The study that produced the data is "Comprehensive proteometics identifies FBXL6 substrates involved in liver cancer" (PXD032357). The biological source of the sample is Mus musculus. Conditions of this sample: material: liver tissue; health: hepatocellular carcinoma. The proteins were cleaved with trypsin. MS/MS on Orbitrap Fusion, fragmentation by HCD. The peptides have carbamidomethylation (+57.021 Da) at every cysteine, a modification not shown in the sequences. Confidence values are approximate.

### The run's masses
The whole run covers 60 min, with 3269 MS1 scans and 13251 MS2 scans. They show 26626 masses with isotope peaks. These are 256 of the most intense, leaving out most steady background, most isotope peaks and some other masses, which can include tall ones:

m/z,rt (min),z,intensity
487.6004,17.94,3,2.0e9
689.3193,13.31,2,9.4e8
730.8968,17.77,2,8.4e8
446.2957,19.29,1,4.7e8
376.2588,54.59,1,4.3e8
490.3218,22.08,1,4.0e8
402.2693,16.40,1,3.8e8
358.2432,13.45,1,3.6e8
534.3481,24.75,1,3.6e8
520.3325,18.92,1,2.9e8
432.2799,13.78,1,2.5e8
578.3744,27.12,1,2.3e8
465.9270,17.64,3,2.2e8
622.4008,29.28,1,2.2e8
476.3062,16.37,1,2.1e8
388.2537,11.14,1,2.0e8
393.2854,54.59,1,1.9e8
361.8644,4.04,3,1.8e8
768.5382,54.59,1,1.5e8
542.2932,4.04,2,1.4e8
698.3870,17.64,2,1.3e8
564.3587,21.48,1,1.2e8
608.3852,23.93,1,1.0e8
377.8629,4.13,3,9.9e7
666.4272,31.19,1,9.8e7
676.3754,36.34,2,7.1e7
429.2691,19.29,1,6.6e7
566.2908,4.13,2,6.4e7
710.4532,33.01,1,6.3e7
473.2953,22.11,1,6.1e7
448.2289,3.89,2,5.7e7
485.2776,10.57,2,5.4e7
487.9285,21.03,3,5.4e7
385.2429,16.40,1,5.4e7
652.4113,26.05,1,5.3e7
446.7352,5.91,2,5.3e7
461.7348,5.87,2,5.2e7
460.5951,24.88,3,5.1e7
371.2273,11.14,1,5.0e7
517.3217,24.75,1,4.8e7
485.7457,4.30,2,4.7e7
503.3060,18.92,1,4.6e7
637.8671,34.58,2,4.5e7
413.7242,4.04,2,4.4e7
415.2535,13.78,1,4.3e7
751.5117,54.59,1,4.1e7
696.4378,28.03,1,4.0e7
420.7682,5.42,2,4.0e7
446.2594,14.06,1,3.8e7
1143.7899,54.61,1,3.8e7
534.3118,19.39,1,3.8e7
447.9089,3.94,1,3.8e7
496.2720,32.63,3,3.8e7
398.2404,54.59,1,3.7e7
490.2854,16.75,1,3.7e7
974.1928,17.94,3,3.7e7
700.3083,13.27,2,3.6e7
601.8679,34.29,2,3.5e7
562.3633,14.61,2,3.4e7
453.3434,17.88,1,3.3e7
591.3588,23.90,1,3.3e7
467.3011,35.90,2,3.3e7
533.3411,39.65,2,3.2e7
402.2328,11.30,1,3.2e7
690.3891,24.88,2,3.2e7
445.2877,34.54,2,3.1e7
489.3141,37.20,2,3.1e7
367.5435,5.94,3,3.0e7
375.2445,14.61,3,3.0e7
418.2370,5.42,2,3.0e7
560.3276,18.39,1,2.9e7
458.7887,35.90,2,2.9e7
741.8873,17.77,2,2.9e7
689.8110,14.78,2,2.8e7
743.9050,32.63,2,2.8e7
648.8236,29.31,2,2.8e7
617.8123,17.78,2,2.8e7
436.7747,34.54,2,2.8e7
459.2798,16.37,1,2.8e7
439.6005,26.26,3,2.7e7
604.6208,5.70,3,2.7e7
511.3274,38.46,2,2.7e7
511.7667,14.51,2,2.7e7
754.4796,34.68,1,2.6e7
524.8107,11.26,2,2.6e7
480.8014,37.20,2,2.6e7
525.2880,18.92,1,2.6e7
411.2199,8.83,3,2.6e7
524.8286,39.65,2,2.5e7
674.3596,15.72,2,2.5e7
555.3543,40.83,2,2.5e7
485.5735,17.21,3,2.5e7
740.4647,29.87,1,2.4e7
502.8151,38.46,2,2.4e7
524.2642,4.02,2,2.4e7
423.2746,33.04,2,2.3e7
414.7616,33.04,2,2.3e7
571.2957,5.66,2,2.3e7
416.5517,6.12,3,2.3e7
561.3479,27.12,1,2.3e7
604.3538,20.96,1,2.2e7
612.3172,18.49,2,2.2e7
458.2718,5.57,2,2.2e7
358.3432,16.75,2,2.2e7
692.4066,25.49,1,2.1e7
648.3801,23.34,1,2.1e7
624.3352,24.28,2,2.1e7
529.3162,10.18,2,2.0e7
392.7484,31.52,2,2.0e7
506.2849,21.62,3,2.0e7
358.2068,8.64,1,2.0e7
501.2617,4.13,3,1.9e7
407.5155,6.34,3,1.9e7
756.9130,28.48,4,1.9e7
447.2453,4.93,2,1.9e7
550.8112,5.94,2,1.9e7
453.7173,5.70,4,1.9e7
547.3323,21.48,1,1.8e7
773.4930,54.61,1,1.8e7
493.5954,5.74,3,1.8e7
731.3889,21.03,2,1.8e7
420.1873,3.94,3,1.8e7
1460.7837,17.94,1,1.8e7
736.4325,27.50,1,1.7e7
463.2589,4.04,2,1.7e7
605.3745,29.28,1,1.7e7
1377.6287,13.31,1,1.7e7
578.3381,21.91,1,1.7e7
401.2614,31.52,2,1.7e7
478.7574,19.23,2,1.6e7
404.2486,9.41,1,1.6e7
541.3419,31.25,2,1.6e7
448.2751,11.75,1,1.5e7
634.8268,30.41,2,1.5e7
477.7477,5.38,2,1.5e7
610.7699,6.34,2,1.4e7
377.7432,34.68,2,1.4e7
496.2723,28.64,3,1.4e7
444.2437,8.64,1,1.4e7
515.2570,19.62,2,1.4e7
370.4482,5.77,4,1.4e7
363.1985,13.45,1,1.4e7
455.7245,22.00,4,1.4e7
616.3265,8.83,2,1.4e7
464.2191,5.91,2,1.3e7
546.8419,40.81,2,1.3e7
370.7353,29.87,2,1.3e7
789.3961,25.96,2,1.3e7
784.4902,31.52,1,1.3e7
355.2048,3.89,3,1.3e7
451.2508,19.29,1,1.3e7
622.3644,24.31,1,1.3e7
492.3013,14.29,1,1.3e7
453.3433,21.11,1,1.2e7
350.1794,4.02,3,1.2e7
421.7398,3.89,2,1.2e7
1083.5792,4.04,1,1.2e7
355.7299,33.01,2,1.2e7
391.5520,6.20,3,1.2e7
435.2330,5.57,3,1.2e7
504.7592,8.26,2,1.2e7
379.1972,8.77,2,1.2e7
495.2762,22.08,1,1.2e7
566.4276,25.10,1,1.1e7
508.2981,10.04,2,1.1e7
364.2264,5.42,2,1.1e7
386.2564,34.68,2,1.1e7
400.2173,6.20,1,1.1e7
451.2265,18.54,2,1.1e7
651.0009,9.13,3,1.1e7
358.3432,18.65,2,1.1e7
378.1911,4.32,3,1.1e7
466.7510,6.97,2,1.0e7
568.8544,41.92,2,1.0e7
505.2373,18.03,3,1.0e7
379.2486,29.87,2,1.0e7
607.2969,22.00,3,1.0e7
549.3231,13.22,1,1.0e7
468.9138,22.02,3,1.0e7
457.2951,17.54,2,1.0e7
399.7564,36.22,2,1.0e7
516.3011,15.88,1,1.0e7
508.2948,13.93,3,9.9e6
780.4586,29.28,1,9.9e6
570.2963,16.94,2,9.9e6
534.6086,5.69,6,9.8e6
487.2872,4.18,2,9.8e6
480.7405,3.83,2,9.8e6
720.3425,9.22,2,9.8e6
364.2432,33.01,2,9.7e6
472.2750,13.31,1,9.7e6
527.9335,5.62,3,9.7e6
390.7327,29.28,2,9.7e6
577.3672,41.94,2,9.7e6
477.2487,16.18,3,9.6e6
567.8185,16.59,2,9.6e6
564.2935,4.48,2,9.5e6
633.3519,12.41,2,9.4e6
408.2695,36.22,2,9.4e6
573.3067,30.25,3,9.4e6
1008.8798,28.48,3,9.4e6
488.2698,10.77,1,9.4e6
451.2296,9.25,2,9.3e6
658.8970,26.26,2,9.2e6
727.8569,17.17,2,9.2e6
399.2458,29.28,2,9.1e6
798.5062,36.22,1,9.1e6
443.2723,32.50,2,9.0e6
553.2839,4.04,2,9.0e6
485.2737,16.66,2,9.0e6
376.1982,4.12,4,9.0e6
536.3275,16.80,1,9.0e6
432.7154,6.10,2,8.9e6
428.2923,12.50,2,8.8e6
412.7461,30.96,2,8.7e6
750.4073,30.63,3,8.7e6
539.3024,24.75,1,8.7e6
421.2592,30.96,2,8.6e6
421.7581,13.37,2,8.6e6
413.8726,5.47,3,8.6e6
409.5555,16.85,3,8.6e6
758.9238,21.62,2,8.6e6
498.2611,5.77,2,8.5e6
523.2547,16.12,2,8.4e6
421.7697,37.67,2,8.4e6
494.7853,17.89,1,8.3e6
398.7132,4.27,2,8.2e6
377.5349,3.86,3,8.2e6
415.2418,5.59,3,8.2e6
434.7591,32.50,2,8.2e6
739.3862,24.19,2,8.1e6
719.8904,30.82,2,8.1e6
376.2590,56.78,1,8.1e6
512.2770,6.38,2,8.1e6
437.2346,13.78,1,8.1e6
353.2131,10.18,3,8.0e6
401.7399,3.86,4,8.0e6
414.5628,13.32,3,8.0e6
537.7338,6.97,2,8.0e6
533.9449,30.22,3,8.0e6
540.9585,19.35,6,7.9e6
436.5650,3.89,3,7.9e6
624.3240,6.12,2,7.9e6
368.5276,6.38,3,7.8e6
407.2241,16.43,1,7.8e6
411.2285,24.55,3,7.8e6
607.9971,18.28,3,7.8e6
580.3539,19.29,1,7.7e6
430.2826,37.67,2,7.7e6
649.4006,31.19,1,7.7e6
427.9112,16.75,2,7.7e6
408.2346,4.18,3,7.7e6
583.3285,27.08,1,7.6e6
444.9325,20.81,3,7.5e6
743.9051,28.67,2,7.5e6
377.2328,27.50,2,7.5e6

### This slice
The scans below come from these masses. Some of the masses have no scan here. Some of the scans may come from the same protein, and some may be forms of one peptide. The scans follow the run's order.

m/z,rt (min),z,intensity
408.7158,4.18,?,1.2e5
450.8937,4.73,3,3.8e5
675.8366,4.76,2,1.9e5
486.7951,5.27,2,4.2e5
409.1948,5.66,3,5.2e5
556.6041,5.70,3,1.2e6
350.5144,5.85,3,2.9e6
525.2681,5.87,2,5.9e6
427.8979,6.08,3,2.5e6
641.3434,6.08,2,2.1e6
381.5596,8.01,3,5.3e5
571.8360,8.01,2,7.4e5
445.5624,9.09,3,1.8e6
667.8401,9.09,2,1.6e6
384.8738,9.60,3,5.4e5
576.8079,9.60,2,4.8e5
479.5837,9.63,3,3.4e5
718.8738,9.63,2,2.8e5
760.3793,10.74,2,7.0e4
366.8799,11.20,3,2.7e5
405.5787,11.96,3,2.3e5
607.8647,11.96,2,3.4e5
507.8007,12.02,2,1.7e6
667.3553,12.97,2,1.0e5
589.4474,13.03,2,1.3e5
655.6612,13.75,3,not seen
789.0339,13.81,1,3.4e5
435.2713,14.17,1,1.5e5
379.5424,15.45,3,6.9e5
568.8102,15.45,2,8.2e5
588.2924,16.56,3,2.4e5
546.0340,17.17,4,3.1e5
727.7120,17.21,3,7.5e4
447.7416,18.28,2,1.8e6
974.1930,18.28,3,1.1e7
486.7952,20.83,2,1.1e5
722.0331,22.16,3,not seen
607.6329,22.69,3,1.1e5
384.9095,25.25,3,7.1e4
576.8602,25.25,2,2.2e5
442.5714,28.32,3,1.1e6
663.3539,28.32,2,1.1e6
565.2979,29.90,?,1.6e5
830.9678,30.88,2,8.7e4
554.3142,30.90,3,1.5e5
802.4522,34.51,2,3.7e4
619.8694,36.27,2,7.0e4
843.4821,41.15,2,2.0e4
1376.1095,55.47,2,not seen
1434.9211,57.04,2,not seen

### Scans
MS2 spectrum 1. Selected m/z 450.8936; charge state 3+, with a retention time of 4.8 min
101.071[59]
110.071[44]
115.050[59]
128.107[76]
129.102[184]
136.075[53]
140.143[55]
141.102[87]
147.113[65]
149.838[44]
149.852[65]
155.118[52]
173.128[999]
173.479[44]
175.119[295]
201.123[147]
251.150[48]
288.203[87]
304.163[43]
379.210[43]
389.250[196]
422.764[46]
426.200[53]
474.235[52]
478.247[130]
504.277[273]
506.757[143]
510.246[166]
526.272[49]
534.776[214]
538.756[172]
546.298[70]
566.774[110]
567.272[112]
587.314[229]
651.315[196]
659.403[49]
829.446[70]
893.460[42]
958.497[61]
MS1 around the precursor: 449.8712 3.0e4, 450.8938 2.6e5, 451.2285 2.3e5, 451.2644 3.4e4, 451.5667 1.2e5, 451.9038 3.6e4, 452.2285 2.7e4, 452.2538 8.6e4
Proposed peptides:
1. TVQEK[+114.0429]M[+15.9949]DTIR	99%
Identified fragments: 175.119 is y1, 288.203 is y2, 389.250 is y3, 504.277 is y4, 651.315 is y5, 201.123 is b2, 587.314 is y5-64, 958.497 is y7-64, 566.774 is y8-18^2+, 567.272 is y8-17^2+, 173.128 is a2, 101.071 is Q immonium

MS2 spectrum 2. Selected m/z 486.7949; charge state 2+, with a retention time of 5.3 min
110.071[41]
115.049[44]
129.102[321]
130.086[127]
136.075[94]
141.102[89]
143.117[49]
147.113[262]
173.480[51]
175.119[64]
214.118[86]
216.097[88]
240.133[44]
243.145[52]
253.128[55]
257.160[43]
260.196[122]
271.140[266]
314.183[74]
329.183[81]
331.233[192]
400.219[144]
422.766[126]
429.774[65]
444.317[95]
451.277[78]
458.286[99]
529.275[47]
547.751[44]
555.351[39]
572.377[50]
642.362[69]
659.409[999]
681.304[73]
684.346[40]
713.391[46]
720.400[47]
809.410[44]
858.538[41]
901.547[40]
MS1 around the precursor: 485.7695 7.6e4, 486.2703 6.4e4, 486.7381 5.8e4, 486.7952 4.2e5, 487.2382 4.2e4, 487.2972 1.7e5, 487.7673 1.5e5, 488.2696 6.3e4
Proposed peptides:
1. AK[+114.0429]SQIALK	99%
Identified fragments: 147.113 is y1, 260.196 is y2, 331.233 is y3, 444.317 is y4, 572.377 is y5, 659.409 is y6, 901.547 is y7, 451.277 is y7^2+, 314.183 is b2, 529.275 is b4, 642.362 is b5, 713.391 is b6, 129.102 is y1-18, 130.086 is y1-17, 555.351 is y5-17, 216.097 is int. SQ, 329.183 is int. SQI, 400.219 is int. SQIA

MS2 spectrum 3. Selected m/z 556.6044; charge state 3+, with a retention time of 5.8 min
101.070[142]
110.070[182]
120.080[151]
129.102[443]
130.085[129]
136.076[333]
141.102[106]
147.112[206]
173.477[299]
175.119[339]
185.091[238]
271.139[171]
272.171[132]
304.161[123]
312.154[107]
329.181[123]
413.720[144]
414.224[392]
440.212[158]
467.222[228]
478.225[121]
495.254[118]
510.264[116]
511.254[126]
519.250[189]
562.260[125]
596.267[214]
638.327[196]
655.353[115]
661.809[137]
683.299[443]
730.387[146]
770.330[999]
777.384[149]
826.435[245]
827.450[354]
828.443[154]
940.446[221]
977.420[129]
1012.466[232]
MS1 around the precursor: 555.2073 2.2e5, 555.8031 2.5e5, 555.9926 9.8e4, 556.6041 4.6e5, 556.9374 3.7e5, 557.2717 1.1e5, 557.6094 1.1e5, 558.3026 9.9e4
Proposed peptides:
1. QSIQAQK[+114.0429]SSEYER	99%
Identified fragments: 175.119 is y1, 304.161 is y2, 467.222 is y3, 596.267 is y4, 683.299 is y5, 770.330 is y6, 1012.466 is y7, 329.181 is b3, 312.154 is b3-17, 440.212 is b4-17, 510.264 is b5-18, 511.254 is b5-17, 638.327 is b6-18, 101.070 is a1, 136.076 is Y immonium

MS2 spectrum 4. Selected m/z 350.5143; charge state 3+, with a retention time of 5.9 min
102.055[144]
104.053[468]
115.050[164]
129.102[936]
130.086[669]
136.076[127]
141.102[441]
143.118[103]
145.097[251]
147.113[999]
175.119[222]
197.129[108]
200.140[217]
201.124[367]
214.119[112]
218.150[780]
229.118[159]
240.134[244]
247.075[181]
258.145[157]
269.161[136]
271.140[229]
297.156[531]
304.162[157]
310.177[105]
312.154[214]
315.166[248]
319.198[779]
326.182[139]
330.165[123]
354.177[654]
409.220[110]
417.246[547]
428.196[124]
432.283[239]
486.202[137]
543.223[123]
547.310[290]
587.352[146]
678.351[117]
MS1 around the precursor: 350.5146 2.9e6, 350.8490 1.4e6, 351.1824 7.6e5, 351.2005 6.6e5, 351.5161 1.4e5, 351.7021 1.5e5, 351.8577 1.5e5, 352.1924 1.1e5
Proposed peptides:
1. EK[+114.0429]MDLTAK	99%
Identified fragments: 147.113 is y1, 218.150 is y2, 319.198 is y3, 432.283 is y4, 547.310 is y5, 678.351 is y6, 129.102 is y1-18, 130.086 is y1-17, 200.140 is y2-18, 201.124 is y2-17, 354.177 is b2-18, 486.202 is b3-17, 102.055 is a1, 229.118 is int. DL, 247.075 is int. MD, 312.154 is int. DLT-18, 330.165 is int. DLT, 104.053 is M immonium

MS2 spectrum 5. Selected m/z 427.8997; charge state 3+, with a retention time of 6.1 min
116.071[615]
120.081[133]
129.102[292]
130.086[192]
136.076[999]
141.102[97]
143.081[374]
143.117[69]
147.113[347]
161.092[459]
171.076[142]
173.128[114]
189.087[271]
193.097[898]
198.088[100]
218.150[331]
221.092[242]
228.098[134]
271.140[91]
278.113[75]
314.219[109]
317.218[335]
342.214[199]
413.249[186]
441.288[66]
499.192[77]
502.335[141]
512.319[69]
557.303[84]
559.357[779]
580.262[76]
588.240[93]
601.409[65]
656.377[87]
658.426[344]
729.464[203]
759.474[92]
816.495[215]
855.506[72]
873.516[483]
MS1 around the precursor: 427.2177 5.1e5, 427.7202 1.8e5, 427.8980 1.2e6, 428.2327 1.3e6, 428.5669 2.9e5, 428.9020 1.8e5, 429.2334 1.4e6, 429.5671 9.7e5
Proposed peptides:
1. STGYGSAVK[+114.0429]VAK	99%
Identified fragments: 147.113 is y1, 218.150 is y2, 317.218 is y3, 559.357 is y4, 658.426 is y5, 729.464 is y6, 816.495 is y7, 873.516 is y8, 189.087 is b2, 129.102 is y1-18, 130.086 is y1-17, 855.506 is y8-18, 171.076 is b2-18, 228.098 is b3-18, 161.092 is a2, 193.097 is int. GY-28, 221.092 is int. GY, 278.113 is int. GYG, 314.219 is int. VK[+114.0429]-28, 342.214 is int. VK[+114.0429], 413.249 is int. AVK[+114.0429], 512.319 is int. AVK[+114.0429]V, 136.076 is Y immonium

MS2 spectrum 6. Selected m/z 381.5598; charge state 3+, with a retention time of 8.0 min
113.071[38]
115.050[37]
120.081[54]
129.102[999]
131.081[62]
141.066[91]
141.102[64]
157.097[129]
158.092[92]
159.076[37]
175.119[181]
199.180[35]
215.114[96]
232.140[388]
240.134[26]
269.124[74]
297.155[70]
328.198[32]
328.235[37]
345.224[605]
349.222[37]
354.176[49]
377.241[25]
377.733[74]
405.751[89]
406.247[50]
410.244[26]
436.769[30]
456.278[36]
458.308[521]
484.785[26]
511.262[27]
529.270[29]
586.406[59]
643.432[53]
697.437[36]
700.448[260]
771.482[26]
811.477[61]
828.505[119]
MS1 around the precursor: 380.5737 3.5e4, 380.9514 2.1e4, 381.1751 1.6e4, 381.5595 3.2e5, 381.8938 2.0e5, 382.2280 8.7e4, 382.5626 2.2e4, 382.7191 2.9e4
Proposed peptides:
1. GVGTQK[+114.0429]IIGR	99%
Identified fragments: 175.119 is y1, 232.140 is y2, 345.224 is y3, 458.308 is y4, 700.448 is y5, 828.505 is y6, 157.097 is b2, 484.785 is b9^2+, 158.092 is y1-17, 215.114 is y2-17, 328.198 is y3-17, 811.477 is y6-17, 406.247 is y6-17^2+, 297.155 is b4-18, 129.102 is a2, 131.081 is int. GT-28, 141.066 is int. GT-18, 159.076 is int. GT, 529.270 is int. GTQK[+114.0429]

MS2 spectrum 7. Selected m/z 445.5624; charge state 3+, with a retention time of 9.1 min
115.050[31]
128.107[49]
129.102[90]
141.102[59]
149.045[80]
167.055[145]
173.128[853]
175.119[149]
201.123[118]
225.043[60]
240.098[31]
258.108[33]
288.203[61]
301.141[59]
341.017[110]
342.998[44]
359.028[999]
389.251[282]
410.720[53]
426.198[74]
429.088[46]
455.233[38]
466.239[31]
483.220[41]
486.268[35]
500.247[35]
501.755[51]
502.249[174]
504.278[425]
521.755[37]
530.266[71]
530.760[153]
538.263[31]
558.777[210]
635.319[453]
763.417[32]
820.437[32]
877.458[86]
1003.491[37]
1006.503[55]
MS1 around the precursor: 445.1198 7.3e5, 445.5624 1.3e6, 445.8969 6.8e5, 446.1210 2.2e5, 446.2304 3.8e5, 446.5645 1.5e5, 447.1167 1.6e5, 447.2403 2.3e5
Compared with scan 1, this peptide measures about 15.99 Da lighter. The peaks in common include scan 1's b2, y1, y2, y3 and y4. Moved by the same mass: scan 1's y5 to 635.319.
Proposed peptides:
1. TVQEK[+114.0429]MDTIR	99%
Identified fragments: 175.119 is y1, 288.203 is y2, 389.251 is y3, 504.278 is y4, 635.319 is y5, 877.458 is y6, 1006.503 is y7, 201.123 is b2, 486.268 is y4-18, 558.777 is y8-18^2+, 173.128 is a2, 240.098 is int. QE-18, 258.108 is int. QE, 500.247 is int. QEK[+114.0429]

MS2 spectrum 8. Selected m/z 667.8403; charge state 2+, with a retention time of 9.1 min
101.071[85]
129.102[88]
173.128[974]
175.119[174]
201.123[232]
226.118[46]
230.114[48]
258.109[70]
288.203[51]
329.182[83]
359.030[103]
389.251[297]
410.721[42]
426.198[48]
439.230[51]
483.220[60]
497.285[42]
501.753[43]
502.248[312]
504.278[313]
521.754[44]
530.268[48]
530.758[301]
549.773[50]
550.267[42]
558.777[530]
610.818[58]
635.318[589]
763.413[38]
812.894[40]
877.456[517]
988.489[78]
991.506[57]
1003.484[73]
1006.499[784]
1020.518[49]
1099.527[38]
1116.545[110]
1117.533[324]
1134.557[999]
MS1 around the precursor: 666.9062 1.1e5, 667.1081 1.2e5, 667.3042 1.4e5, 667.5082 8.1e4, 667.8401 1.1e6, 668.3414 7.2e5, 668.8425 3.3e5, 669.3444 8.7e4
The same neutral mass as scan 7, at another charge and at about the same time. The peaks in common include that scan's b2, y1, y2, y3, y4, y5, y6 and y7.
Proposed peptides:
1. TVQEK[+114.0429]MDTIR	99%
Identified fragments: 175.119 is y1, 288.203 is y2, 389.251 is y3, 504.278 is y4, 635.318 is y5, 877.456 is y6, 439.230 is y6^2+, 1006.499 is y7, 1134.557 is y8, 201.123 is b2, 329.182 is b3, 988.489 is y7-18, 1116.545 is y8-18, 1117.533 is y8-17, 558.777 is y8-18^2+, 173.128 is a2, 230.114 is int. QE-28, 258.109 is int. QE, 101.071 is Q immonium

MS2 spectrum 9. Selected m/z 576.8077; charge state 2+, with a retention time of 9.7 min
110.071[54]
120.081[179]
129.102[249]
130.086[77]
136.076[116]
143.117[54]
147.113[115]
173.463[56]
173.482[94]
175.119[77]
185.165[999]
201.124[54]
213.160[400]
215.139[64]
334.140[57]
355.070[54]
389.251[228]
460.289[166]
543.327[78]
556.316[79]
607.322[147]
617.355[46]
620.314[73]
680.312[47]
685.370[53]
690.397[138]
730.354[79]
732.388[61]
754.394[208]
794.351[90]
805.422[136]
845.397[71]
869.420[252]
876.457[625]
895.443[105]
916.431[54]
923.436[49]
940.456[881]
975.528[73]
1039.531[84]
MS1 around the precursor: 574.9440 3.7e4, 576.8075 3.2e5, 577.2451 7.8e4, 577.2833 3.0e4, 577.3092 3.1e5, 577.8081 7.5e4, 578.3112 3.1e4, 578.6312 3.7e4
Proposed peptides:
1. LVADFM[+15.9949]AK[+114.0429]K	99%
Identified fragments: 147.113 is y1, 389.251 is y2, 460.289 is y3, 607.322 is y4, 754.394 is y5, 869.420 is y6, 940.456 is y7, 1039.531 is y8, 213.160 is b2, 129.102 is y1-18, 130.086 is y1-17, 543.327 is y4-64, 690.397 is y5-64, 805.422 is y6-64, 876.457 is y7-64, 923.436 is y7-17, 975.528 is y8-64, 185.165 is a2, 334.140 is int. ADF, 120.081 is F immonium

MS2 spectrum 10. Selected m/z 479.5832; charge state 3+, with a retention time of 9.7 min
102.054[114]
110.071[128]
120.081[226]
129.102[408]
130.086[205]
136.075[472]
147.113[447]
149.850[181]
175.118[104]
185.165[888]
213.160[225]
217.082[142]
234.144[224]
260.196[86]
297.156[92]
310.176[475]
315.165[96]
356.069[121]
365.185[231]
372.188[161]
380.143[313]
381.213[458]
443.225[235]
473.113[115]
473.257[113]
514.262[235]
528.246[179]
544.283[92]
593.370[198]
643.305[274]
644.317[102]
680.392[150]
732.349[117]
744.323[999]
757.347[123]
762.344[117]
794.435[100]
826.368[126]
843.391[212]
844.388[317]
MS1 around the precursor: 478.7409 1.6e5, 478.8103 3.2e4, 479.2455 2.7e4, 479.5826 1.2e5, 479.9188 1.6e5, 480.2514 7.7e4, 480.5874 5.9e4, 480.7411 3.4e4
Proposed peptides:
1. K[+114.0429]EAAENSLVAYK	99%
Identified fragments: 147.113 is y1, 310.176 is y2, 381.213 is y3, 593.370 is y5, 680.392 is y6, 794.435 is y7, 372.188 is b2, 443.225 is b3, 514.262 is b4, 643.305 is b5, 757.347 is b6, 129.102 is y1-18, 130.086 is y1-17, 826.368 is b7-18, 185.165 is int. LV-28, 213.160 is int. LV, 297.156 is int. NSL-18, 315.165 is int. NSL, 102.054 is E immonium, 136.075 is Y immonium

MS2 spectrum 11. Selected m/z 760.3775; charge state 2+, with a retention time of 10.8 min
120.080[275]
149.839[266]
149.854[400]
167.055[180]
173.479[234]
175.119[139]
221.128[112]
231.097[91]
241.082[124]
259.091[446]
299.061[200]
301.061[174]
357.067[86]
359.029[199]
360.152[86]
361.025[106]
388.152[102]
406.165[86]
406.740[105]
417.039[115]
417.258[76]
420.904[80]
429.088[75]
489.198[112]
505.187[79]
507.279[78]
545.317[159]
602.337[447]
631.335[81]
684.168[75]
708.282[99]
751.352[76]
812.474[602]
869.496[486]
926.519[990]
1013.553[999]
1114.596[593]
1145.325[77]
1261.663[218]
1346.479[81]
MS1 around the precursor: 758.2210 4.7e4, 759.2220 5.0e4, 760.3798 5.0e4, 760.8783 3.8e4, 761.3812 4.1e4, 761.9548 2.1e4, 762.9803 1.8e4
Proposed peptides:
1. EEFTSGGPLGQK[+114.0429]R	99%
Identified fragments: 175.119 is y1, 417.258 is y2, 545.317 is y3, 602.337 is y4, 812.474 is y6, 406.740 is y6^2+, 869.496 is y7, 926.519 is y8, 1013.553 is y9, 507.279 is y9^2+, 1114.596 is y10, 1261.663 is y11, 631.335 is y11^2+, 259.091 is b2, 406.165 is b3, 708.282 is b7, 241.082 is b2-18, 388.152 is b3-18, 489.198 is b4-18, 231.097 is a2, 120.080 is F immonium

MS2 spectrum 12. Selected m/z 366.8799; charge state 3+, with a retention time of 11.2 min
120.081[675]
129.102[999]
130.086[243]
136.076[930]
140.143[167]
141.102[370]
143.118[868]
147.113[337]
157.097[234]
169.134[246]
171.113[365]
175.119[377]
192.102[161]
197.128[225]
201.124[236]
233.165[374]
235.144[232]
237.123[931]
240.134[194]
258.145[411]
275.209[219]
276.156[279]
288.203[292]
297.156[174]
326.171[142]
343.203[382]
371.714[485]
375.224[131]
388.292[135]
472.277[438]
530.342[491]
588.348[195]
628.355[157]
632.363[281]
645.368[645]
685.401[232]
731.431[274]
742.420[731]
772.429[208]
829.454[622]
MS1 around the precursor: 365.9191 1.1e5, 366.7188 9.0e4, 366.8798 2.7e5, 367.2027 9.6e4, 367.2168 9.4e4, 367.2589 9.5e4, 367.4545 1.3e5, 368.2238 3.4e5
Proposed peptides:
1. VGISPDK[+114.0429]LR	99%
Identified fragments: 175.119 is y1, 288.203 is y2, 530.342 is y3, 645.368 is y4, 742.420 is y5, 371.714 is y5^2+, 829.454 is y6, 157.097 is b2, 129.102 is a2, 240.134 is int. GIS-18, 258.145 is int. GIS

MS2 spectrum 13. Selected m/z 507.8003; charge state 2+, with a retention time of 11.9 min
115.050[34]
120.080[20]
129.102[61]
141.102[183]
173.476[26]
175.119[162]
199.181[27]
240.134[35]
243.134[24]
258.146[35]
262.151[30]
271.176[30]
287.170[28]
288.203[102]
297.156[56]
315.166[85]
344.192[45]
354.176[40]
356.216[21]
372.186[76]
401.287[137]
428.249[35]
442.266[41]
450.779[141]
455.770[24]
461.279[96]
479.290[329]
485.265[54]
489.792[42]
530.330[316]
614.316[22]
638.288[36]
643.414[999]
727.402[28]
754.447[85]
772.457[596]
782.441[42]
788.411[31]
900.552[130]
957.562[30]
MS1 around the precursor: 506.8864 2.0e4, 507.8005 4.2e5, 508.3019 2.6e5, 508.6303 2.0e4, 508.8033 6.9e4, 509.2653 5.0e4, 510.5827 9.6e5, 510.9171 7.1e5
Proposed peptides:
1. K[+114.0429]EIEILR	95%
Identified fragments: 175.119 is y1, 288.203 is y2, 401.287 is y3, 530.330 is y4, 643.414 is y5, 772.457 is y6, 372.186 is b2, 614.316 is b4, 727.402 is b5, 271.176 is y2-17, 754.447 is y6-18, 354.176 is b2-18, 344.192 is a2, 243.134 is int. EI, 356.216 is int. IEI

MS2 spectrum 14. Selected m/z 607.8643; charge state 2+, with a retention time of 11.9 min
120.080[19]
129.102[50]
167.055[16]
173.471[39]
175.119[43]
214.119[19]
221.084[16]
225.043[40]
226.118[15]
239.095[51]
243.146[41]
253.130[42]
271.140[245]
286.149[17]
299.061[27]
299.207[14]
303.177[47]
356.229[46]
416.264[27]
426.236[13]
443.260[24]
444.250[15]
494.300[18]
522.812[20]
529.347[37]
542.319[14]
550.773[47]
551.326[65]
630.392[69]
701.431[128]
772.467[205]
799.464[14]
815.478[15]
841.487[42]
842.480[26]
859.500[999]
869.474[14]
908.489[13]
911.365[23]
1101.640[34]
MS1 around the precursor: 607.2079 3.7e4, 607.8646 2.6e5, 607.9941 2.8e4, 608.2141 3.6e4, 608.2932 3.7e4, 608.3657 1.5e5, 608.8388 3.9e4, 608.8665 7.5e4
Proposed peptides:
1. LK[+114.0429]SAATLIQR	99%
Identified fragments: 175.119 is y1, 303.177 is y2, 416.264 is y3, 529.347 is y4, 630.392 is y5, 701.431 is y6, 772.467 is y7, 859.500 is y8, 1101.640 is y9, 551.326 is y9^2+, 356.229 is b2, 443.260 is b3, 799.464 is b7, 286.149 is y2-17, 841.487 is y8-18, 842.480 is y8-17, 542.319 is y9-18^2+, 426.236 is b3-17

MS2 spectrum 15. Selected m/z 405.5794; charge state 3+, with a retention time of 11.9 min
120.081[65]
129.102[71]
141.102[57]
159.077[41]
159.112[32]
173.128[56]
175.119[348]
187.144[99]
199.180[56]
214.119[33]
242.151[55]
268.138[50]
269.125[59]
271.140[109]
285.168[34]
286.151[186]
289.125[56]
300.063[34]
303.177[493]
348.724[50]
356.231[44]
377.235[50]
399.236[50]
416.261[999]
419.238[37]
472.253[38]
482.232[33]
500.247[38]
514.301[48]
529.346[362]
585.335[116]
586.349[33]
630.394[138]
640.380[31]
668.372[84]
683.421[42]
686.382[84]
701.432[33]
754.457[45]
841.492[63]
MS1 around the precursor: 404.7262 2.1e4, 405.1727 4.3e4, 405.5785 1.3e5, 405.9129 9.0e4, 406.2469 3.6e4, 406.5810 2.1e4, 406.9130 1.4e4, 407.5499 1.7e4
The same neutral mass as scan 14, in a different charge state and at about the same time. Shared peaks include scan 14's b2, y1, y2, y3, y4, y5 and y6.
Proposed peptides:
1. LK[+114.0429]SAATLIQR	99%
Identified fragments: 175.119 is y1, 303.177 is y2, 416.261 is y3, 529.346 is y4, 630.394 is y5, 701.432 is y6, 356.231 is b2, 514.301 is b4, 585.335 is b5, 686.382 is b6, 285.168 is y2-18, 286.151 is y2-17, 399.236 is y3-17, 683.421 is y6-18, 754.457 is y7-18, 841.492 is y8-18, 668.372 is b6-18, 159.077 is int. SA, 242.151 is int. IQ, 472.253 is int. K[+114.0429]SAA

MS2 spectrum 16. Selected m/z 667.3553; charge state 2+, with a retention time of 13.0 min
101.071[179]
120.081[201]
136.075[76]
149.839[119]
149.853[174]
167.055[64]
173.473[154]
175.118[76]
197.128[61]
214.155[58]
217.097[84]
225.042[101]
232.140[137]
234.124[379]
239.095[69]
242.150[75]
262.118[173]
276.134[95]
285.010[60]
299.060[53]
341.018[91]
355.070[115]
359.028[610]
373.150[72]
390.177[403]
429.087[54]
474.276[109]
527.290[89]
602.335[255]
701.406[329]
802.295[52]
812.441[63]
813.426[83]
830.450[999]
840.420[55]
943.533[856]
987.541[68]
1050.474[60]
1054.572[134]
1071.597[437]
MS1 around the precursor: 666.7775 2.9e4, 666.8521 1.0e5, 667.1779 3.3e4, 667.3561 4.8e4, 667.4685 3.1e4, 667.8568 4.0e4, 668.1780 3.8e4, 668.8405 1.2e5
Proposed peptides:
1. NFQIEVQK[+114.0429]GR at M+1	99%
Identified fragments: 175.118 is y1, 232.140 is y2, 474.276 is y3, 602.335 is y4, 701.406 is y5, 830.450 is y6, 943.533 is y7, 1071.597 is y8, 262.118 is b2, 390.177 is b3, 812.441 is y6-18, 813.426 is y6-17, 1054.572 is y8-17, 527.290 is y8-18^2+, 373.150 is b3-17, 234.124 is a2, 214.155 is int. QI-28, 242.150 is int. QI, 276.134 is int. FQ, 101.071 is Q immonium, 120.081 is F immonium

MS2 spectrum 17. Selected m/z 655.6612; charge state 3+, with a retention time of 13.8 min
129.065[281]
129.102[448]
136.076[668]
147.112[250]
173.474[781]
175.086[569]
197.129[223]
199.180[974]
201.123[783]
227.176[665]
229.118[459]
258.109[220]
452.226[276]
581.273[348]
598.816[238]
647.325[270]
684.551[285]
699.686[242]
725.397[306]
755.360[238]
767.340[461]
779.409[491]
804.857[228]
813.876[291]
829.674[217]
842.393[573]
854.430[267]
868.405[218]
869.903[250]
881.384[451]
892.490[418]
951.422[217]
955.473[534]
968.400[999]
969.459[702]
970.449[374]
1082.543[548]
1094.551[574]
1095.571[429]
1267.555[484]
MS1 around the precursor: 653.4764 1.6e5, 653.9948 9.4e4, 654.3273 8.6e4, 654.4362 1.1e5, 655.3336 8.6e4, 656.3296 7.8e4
Proposed peptides:
1. LILTGAEGK[+114.0429]SNGEEGYGR	90%
Identified fragments: 452.226 is y4, 581.273 is y5, 767.340 is y7, 881.384 is y8, 968.400 is y9, 1267.555 is y11, 869.903 is y16^2+, 227.176 is b2, 804.857 is y15-17^2+, 199.180 is a2, 258.109 is int. GAE, 136.076 is Y immonium

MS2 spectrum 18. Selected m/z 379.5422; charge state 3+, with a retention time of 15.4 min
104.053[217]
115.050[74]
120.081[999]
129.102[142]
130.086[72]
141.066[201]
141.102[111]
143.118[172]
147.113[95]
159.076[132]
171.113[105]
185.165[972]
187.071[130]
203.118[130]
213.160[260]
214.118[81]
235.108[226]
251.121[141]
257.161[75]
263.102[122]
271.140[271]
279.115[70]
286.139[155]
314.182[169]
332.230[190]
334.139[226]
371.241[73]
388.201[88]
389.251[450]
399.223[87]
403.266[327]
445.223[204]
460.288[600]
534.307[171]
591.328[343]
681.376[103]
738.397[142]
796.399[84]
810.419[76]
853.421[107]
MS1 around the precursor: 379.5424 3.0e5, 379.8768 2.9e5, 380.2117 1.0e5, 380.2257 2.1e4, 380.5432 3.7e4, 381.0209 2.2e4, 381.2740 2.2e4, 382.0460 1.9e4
Against scan 9, this peptide measures about 16.00 Da lighter. Recurring here: that scan's b2, y1, y2 and y3. Moved by the same mass: that scan's y4 to 591.328, y5 to 738.397, y6 to 853.421.
Proposed peptides:
1. LVADFMAK[+114.0429]K	99%
Identified fragments: 147.113 is y1, 389.251 is y2, 460.288 is y3, 591.328 is y4, 738.397 is y5, 853.421 is y6, 213.160 is b2, 399.223 is b4, 129.102 is y1-18, 130.086 is y1-17, 371.241 is y2-18, 185.165 is a2, 143.118 is int. VA-28, 159.076 is int. AD-28, 171.113 is int. VA, 187.071 is int. AD, 235.108 is int. DF-28, 251.121 is int. FM-28, 263.102 is int. DF, 279.115 is int. FM, 286.139 is int. VAD, 314.182 is int. AK[+114.0429], 334.139 is int. ADF, 445.223 is int. MAK[+114.0429], 104.053 is M immonium, 120.081 is F immonium

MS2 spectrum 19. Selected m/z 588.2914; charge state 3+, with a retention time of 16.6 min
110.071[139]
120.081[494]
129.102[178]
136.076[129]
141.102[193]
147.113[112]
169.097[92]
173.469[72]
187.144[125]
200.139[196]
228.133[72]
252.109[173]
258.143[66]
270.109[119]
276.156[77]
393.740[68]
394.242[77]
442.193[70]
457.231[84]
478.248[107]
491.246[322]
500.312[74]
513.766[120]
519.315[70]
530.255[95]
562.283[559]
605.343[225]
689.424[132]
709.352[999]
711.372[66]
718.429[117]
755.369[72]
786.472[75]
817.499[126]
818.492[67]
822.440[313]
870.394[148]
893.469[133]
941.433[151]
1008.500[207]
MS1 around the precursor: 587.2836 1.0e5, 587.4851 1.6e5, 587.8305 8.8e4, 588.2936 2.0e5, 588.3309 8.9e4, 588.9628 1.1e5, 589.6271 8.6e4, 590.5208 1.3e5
Proposed peptides:
1. APGDTAK[+114.0429]DALFASQEK	99%
Identified fragments: 147.113 is y1, 276.156 is y2, 491.246 is y4, 562.283 is y5, 709.352 is y6, 822.440 is y7, 893.469 is y8, 1008.500 is y9, 169.097 is b2, 442.193 is b5, 755.369 is b7, 870.394 is b8, 941.433 is b9, 129.102 is y1-18, 258.143 is y2-18, 141.102 is a2, 270.109 is int. PGD, 530.255 is int. DTAK[+114.0429], 120.081 is F immonium

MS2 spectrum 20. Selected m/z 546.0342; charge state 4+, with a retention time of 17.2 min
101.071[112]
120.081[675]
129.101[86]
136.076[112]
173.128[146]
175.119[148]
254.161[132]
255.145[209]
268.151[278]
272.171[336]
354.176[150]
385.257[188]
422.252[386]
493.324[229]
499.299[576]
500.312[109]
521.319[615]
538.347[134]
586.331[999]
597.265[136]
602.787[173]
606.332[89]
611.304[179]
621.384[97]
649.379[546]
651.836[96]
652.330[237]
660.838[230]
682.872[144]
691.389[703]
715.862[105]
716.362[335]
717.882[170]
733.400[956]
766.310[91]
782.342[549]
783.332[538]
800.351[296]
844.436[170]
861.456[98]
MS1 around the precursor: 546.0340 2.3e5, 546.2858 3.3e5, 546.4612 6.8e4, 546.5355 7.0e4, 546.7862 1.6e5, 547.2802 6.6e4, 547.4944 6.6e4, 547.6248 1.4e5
Proposed peptides:
1. QK[+114.0429]ENADPRPAVQFSNLPR	99%
Identified fragments: 175.119 is y1, 272.171 is y2, 385.257 is y3, 499.299 is y4, 586.331 is y5, 733.400 is y6, 861.456 is y7, 691.389 is y12^2+, 800.351 is b6, 611.304 is b10^2+, 660.838 is b11^2+, 254.161 is y2-18, 255.145 is y2-17, 844.436 is y7-17, 682.872 is y12-17^2+, 354.176 is b2-17, 597.265 is b4-17, 782.342 is b6-18, 783.332 is b6-17, 602.787 is b10-17^2+, 651.836 is b11-18^2+, 652.330 is b11-17^2+, 715.862 is b12-18^2+, 101.071 is a1, 422.252 is int. PRPA, 521.319 is int. PRPAV, 649.379 is int. PRPAVQ, 120.081 is F immonium

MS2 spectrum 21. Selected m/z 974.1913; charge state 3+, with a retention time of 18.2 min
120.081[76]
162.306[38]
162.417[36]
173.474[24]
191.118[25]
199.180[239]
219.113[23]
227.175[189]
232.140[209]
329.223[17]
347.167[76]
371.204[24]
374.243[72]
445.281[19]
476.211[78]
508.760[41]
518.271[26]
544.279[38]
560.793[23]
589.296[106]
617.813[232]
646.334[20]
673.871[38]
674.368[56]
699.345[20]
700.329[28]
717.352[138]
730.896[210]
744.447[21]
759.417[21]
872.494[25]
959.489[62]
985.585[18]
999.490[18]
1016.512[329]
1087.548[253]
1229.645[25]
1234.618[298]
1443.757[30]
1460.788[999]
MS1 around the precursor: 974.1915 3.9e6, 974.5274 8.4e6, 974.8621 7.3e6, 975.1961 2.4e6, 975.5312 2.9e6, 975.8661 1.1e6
Proposed peptides: no reliable match

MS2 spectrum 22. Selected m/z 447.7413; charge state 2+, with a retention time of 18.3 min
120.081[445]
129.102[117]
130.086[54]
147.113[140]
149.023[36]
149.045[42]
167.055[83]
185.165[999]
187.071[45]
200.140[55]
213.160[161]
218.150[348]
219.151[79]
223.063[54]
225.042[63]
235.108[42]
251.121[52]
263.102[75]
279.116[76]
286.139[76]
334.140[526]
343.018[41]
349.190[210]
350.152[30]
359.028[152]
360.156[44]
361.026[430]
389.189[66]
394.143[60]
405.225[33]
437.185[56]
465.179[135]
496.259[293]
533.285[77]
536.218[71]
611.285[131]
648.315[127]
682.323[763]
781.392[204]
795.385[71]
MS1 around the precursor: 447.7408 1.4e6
Relative to scan 18, this peptide measures about 242.14 Da lighter. The peaks in common include that scan's b2 and y1. Shifted by that mass: that scan's y3 to 218.150 (y2 here), y4 to 349.190 (y3 here), y5 to 496.259 (y4 here), y6 to 611.285 (y5 here).
Proposed peptides:
1. LVADFMAK	99%
Identified fragments: 147.113 is y1, 218.150 is y2, 349.190 is y3, 496.259 is y4, 611.285 is y5, 682.323 is y6, 781.392 is y7, 213.160 is b2, 129.102 is y1-18, 130.086 is y1-17, 200.140 is y2-18, 185.165 is a2, 187.071 is int. AD, 235.108 is int. DF-28, 251.121 is int. FM-28, 263.102 is int. DF, 279.116 is int. FM, 286.139 is int. VAD, 334.140 is int. ADF, 350.152 is int. FMA, 394.143 is int. DFM, 465.179 is int. ADFM, 120.081 is F immonium, 219.151 is y2 13C

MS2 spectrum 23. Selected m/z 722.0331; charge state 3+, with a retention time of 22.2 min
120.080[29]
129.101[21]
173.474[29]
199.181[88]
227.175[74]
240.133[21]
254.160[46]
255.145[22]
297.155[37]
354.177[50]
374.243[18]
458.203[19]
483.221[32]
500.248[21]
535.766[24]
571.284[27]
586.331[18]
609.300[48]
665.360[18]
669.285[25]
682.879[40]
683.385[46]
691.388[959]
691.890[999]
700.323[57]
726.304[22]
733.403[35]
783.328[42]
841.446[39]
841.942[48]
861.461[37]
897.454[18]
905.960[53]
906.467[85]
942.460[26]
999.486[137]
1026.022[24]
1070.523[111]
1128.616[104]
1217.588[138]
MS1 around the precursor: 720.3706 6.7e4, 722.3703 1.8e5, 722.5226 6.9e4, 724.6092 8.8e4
Compared with scan 20, the neutral mass is about 17.03 Da lighter. Recurring here: that scan's y5, y6, y7 and y12^2+. Moved by the same mass: scan 20's b6 to 783.328.
Proposed peptides:
1. [-17.0265]-QK[+114.0429]ENADPRPAVQFSNLPR	90%
Identified fragments: 586.331 is y5, 733.403 is y6, 861.461 is y7, 1128.616 is y10, 691.388 is y12^2+, 841.446 is y15^2+, 905.960 is y16^2+, 354.177 is b2, 483.221 is b3, 783.328 is b6, 254.160 is y2-18, 255.145 is y2-17, 682.879 is y12-17^2+, 897.454 is y16-17^2+, 120.080 is F immonium, 683.385 is y12-17^2+ 13C, 691.890 is y12^2+ 13C, 841.942 is y15^2+ 13C, 906.467 is y16^2+ 13C

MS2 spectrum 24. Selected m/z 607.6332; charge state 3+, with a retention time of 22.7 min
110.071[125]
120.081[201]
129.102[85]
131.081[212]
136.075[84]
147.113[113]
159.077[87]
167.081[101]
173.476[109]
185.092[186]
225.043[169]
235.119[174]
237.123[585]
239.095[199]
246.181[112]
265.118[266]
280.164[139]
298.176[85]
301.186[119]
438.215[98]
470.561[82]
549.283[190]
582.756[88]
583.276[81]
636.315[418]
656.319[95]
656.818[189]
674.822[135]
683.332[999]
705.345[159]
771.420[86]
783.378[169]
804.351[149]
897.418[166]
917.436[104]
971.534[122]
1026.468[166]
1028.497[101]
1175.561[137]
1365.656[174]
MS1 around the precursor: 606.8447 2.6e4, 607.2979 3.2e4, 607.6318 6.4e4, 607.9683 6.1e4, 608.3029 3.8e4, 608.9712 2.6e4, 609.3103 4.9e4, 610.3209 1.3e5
Proposed peptides:
1. SAPSIPK[+114.0429]ENFSCLTR	90%
Identified fragments: 549.283 is y4, 636.315 is y5, 783.378 is y6, 897.418 is y7, 1026.468 is y8, 1365.656 is y10, 683.332 is y10^2+, 159.077 is b2, 674.822 is y10-17^2+, 131.081 is a2, 167.081 is int. PS-18, 185.092 is int. PS, 280.164 is int. PSI-18, 298.176 is int. PSI, 120.081 is F immonium

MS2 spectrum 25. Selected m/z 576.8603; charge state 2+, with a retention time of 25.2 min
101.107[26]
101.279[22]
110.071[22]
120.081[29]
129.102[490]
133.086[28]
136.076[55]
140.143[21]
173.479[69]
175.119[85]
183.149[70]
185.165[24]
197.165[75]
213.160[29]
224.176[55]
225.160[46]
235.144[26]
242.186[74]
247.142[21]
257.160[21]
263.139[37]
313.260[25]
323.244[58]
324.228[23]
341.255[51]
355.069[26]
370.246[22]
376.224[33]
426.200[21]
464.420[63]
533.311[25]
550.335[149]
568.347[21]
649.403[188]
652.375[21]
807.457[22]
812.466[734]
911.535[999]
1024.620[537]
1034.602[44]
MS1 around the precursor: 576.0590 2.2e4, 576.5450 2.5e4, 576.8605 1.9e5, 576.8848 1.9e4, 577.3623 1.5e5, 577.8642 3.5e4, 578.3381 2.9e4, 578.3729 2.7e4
Proposed peptides:
1. KLVYVYLVR	99%
Identified fragments: 175.119 is y1, 550.335 is y4, 649.403 is y5, 812.466 is y6, 911.535 is y7, 1024.620 is y8, 242.186 is b2, 341.255 is b3, 257.160 is y2-17, 370.246 is y3-17, 533.311 is y4-17, 224.176 is b2-18, 225.160 is b2-17, 323.244 is b3-18, 324.228 is b3-17, 101.107 is a1, 313.260 is a3, 568.347 is precursor-17^2+, 185.165 is int. LV-28, 213.160 is int. LV, 235.144 is int. VY-28, 263.139 is int. VY, 376.224 is int. LVY, 426.200 is int. YVY, 136.076 is Y immonium

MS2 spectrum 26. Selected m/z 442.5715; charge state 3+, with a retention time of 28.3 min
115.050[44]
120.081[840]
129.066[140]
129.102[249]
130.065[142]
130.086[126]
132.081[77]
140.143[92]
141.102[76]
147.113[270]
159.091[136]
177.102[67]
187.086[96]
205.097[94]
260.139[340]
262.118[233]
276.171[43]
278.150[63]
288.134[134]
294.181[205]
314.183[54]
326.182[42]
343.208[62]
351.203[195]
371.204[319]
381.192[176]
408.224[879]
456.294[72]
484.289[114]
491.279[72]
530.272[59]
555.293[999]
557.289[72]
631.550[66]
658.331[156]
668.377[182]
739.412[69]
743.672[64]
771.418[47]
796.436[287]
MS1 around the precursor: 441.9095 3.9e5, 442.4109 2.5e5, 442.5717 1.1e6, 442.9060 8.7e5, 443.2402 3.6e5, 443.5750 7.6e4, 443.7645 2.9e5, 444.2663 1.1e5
Proposed peptides:
1. TWK[+114.0429]GAIFGGFK	99%
Identified fragments: 147.113 is y1, 294.181 is y2, 351.203 is y3, 408.224 is y4, 555.293 is y5, 278.150 is y5^2+, 668.377 is y6, 739.412 is y7, 796.436 is y8, 288.134 is b2, 530.272 is b3, 658.331 is b5, 771.418 is b6, 129.102 is y1-18, 130.086 is y1-17, 276.171 is y2-18, 326.182 is y6-17^2+, 260.139 is a2, 115.050 is int. GG, 129.066 is int. GA, 177.102 is int. FG-28, 205.097 is int. FG, 262.118 is int. FGG, 371.204 is int. K[+114.0429]GA, 484.289 is int. K[+114.0429]GAI, 120.081 is F immonium, 159.091 is W immonium

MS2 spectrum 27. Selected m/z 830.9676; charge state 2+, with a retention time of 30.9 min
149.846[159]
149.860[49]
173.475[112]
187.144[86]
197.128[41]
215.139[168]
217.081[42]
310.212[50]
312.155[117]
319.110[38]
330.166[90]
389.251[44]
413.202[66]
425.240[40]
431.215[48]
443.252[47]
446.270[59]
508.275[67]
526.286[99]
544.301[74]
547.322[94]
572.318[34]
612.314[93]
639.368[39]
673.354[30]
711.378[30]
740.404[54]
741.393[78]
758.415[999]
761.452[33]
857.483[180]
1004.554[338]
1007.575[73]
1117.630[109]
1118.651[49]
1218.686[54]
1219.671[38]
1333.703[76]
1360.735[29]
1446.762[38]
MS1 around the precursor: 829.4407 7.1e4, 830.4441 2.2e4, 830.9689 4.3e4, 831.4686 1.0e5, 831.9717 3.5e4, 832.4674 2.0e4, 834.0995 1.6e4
Proposed peptides:
1. LTLDTIFVPNTGK[+114.0429]K	98%
Identified fragments: 389.251 is y2, 446.270 is y3, 547.322 is y4, 758.415 is y6, 857.483 is y7, 1004.554 is y8, 1117.630 is y9, 1218.686 is y10, 1333.703 is y11, 215.139 is b2, 443.252 is b4, 544.301 is b5, 740.404 is y6-18, 741.393 is y6-17, 197.128 is b2-18, 310.212 is b3-18, 425.240 is b4-18, 526.286 is b5-18, 639.368 is b6-18, 187.144 is a2, 217.081 is int. DT, 312.155 is int. TLD-18, 330.166 is int. TLD, 431.215 is int. TLDT, 612.314 is int. PNTGK[+114.0429]

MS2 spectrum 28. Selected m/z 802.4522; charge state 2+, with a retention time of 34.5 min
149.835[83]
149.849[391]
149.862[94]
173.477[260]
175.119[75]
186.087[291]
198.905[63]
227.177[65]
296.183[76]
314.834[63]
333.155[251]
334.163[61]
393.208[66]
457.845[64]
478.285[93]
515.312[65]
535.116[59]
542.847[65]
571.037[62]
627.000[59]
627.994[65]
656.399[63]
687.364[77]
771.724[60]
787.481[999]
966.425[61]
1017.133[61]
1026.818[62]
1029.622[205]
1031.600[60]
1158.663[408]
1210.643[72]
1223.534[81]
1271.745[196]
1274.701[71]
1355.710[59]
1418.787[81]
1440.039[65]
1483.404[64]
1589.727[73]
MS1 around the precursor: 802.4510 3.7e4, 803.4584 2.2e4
Proposed peptides:
1. ANFLEK[+114.0429]PVLGFVR	99%
Identified fragments: 175.119 is y1, 787.481 is y7, 1029.622 is y8, 515.312 is y8^2+, 1158.663 is y9, 1271.745 is y10, 186.087 is b2, 333.155 is b3

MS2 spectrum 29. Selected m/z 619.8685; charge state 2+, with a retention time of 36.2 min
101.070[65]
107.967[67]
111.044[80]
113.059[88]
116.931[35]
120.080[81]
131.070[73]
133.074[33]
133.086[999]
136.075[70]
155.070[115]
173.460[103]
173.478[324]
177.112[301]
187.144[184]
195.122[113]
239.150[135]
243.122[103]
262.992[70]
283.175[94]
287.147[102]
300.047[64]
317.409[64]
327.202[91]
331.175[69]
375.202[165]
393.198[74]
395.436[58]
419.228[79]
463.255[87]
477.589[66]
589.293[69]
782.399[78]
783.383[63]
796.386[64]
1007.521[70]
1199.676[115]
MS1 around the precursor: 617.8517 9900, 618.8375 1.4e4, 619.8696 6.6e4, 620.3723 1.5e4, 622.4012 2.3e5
Proposed peptides: no confident match

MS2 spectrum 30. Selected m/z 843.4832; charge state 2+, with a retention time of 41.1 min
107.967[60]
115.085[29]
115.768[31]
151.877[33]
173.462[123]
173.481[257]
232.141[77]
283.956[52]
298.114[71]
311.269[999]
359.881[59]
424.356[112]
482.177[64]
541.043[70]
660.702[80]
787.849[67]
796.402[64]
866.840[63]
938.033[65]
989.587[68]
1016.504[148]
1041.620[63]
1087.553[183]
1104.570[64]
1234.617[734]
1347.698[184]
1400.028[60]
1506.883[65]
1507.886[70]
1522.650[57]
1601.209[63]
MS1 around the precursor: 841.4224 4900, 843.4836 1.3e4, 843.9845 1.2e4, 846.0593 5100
Proposed peptides: not identified

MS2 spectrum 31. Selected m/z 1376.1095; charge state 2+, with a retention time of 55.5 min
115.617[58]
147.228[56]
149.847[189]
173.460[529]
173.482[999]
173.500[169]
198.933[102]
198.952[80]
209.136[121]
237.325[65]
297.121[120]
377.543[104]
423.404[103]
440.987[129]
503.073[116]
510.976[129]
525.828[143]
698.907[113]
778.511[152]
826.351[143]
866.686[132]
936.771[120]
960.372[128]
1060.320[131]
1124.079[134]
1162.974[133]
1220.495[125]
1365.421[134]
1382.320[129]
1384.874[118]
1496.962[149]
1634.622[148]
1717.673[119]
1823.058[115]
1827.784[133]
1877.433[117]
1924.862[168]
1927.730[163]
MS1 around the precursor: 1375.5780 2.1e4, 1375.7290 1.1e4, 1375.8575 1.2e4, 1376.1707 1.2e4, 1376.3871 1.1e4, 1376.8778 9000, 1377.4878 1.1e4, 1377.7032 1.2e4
Proposed peptides: unassigned

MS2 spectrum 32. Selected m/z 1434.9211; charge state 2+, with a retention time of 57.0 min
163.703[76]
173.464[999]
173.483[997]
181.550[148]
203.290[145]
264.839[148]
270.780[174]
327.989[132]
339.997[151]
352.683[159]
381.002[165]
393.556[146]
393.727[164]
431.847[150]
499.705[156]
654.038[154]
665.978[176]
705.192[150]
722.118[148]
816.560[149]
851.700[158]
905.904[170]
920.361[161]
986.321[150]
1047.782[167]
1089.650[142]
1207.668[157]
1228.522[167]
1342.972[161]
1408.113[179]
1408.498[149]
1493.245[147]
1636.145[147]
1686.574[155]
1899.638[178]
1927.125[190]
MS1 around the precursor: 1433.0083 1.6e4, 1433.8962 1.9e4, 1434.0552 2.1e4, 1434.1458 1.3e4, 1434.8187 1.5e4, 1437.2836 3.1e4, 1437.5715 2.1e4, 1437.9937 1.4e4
Proposed peptides: none found

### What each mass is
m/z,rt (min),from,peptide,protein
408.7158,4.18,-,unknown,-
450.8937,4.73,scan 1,TVQEK[+114.0429]M[+15.9949]DTIR,Brcc3
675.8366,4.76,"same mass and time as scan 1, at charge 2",TVQEK[+114.0429]M[+15.9949]DTIR,Brcc3
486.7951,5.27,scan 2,AK[+114.0429]SQIALK,Mdh1
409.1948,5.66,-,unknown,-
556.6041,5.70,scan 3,QSIQAQK[+114.0429]SSEYER,Brcc3
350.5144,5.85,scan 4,EK[+114.0429]MDLTAK,Mdh1
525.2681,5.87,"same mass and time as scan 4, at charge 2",EK[+114.0429]MDLTAK,Mdh1
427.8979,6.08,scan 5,STGYGSAVK[+114.0429]VAK,Adh1
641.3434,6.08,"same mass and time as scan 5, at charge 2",STGYGSAVK[+114.0429]VAK,Adh1
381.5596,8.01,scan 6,GVGTQK[+114.0429]IIGR,Ddi2
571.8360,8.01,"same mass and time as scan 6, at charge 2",GVGTQK[+114.0429]IIGR,Ddi2
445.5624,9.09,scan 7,TVQEK[+114.0429]MDTIR,Brcc3
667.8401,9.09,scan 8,TVQEK[+114.0429]MDTIR,Brcc3
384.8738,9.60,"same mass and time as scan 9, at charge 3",LVADFM[+15.9949]AK[+114.0429]K,Adh1
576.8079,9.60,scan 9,LVADFM[+15.9949]AK[+114.0429]K,Adh1
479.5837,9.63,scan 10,K[+114.0429]EAAENSLVAYK,Ywhae
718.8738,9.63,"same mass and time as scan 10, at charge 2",K[+114.0429]EAAENSLVAYK,Ywhae
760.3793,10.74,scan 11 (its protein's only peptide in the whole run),EEFTSGGPLGQK[+114.0429]R,Pafah1b1 (rests on one peptide)
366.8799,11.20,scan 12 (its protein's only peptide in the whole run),VGISPDK[+114.0429]LR,Gars1 (rests on one peptide)
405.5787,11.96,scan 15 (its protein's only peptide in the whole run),LK[+114.0429]SAATLIQR,Myo7a (rests on one peptide)
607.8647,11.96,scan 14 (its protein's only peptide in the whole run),LK[+114.0429]SAATLIQR,Myo7a (rests on one peptide)
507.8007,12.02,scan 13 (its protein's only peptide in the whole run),K[+114.0429]EIEILR,Jak1 (or a close relative) (rests on one peptide)
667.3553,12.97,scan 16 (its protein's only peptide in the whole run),NFQIEVQK[+114.0429]GR at M+1,Jak1 (rests on one peptide)
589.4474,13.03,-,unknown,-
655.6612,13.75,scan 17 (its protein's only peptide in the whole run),LILTGAEGK[+114.0429]SNGEEGYGR,Anapc5 (rests on one peptide)
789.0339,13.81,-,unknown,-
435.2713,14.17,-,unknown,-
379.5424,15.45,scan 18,LVADFMAK[+114.0429]K,Adh1
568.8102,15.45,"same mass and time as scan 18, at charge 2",LVADFMAK[+114.0429]K,Adh1
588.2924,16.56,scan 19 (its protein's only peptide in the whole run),APGDTAK[+114.0429]DALFASQEK,Pex19 (rests on one peptide)
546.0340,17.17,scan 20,QK[+114.0429]ENADPRPAVQFSNLPR,Ddi2
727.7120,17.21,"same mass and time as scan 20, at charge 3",QK[+114.0429]ENADPRPAVQFSNLPR,Ddi2
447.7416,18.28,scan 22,LVADFMAK,Adh1
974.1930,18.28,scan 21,unknown,-
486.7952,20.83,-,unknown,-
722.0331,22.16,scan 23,[-17.0265]-QK[+114.0429]ENADPRPAVQFSNLPR,Ddi2
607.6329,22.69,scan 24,SAPSIPK[+114.0429]ENFSCLTR,Mdh1
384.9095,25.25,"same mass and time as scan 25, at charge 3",KLVYVYLVR,Ap3b1 (or a close relative)
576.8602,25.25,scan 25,KLVYVYLVR,Ap3b1 (or a close relative)
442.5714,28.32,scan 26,TWK[+114.0429]GAIFGGFK,Adh1
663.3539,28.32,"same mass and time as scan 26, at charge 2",TWK[+114.0429]GAIFGGFK,Adh1
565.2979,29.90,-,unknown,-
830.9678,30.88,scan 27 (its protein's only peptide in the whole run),LTLDTIFVPNTGK[+114.0429]K,Vdac3 (rests on one peptide)
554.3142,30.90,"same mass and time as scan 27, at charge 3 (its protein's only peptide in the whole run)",LTLDTIFVPNTGK[+114.0429]K,Vdac3 (rests on one peptide)
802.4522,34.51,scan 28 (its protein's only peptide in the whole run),ANFLEK[+114.0429]PVLGFVR,Slc4a1 (rests on one peptide)
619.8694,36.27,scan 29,unknown,-
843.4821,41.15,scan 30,unknown,-
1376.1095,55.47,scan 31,unknown,-
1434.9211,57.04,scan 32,unknown,-

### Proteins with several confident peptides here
- Scans 1, 3, 7 and 8: 2 peptides of Lys-63-specific deubiquitinase BRCC36 (Brcc3, P46737). These scans cover residues 61-70 and 174-186 of its 291 residues.
- Scans 2, 4 and 24: 3 peptides of Malate dehydrogenase, cytoplasmic (Mdh1, P14152). These scans cover residues 143-157, 163-170 and 311-318 of its 334 residues.
- Scans 5, 9, 18, 22 and 26: 4 peptides of Alcohol dehydrogenase 1 (Adh1, P00329). These scans cover residues 178-189, 314-324 and 332-340 of its 375 residues.
- Scans 6, 20 and 23: 2 peptides of Protein DDI1 homolog 2 (Ddi2, A2ADY9). These scans cover residues 76-93 and 284-293 of its 399 residues.
- Scans 13 and 16: 2 peptides of Tyrosine-protein kinase JAK1 (Jak1, P52332). These scans cover residues 496-505 and 923-929 of its 1153 residues. 1 of the peptides could also come from a close relative.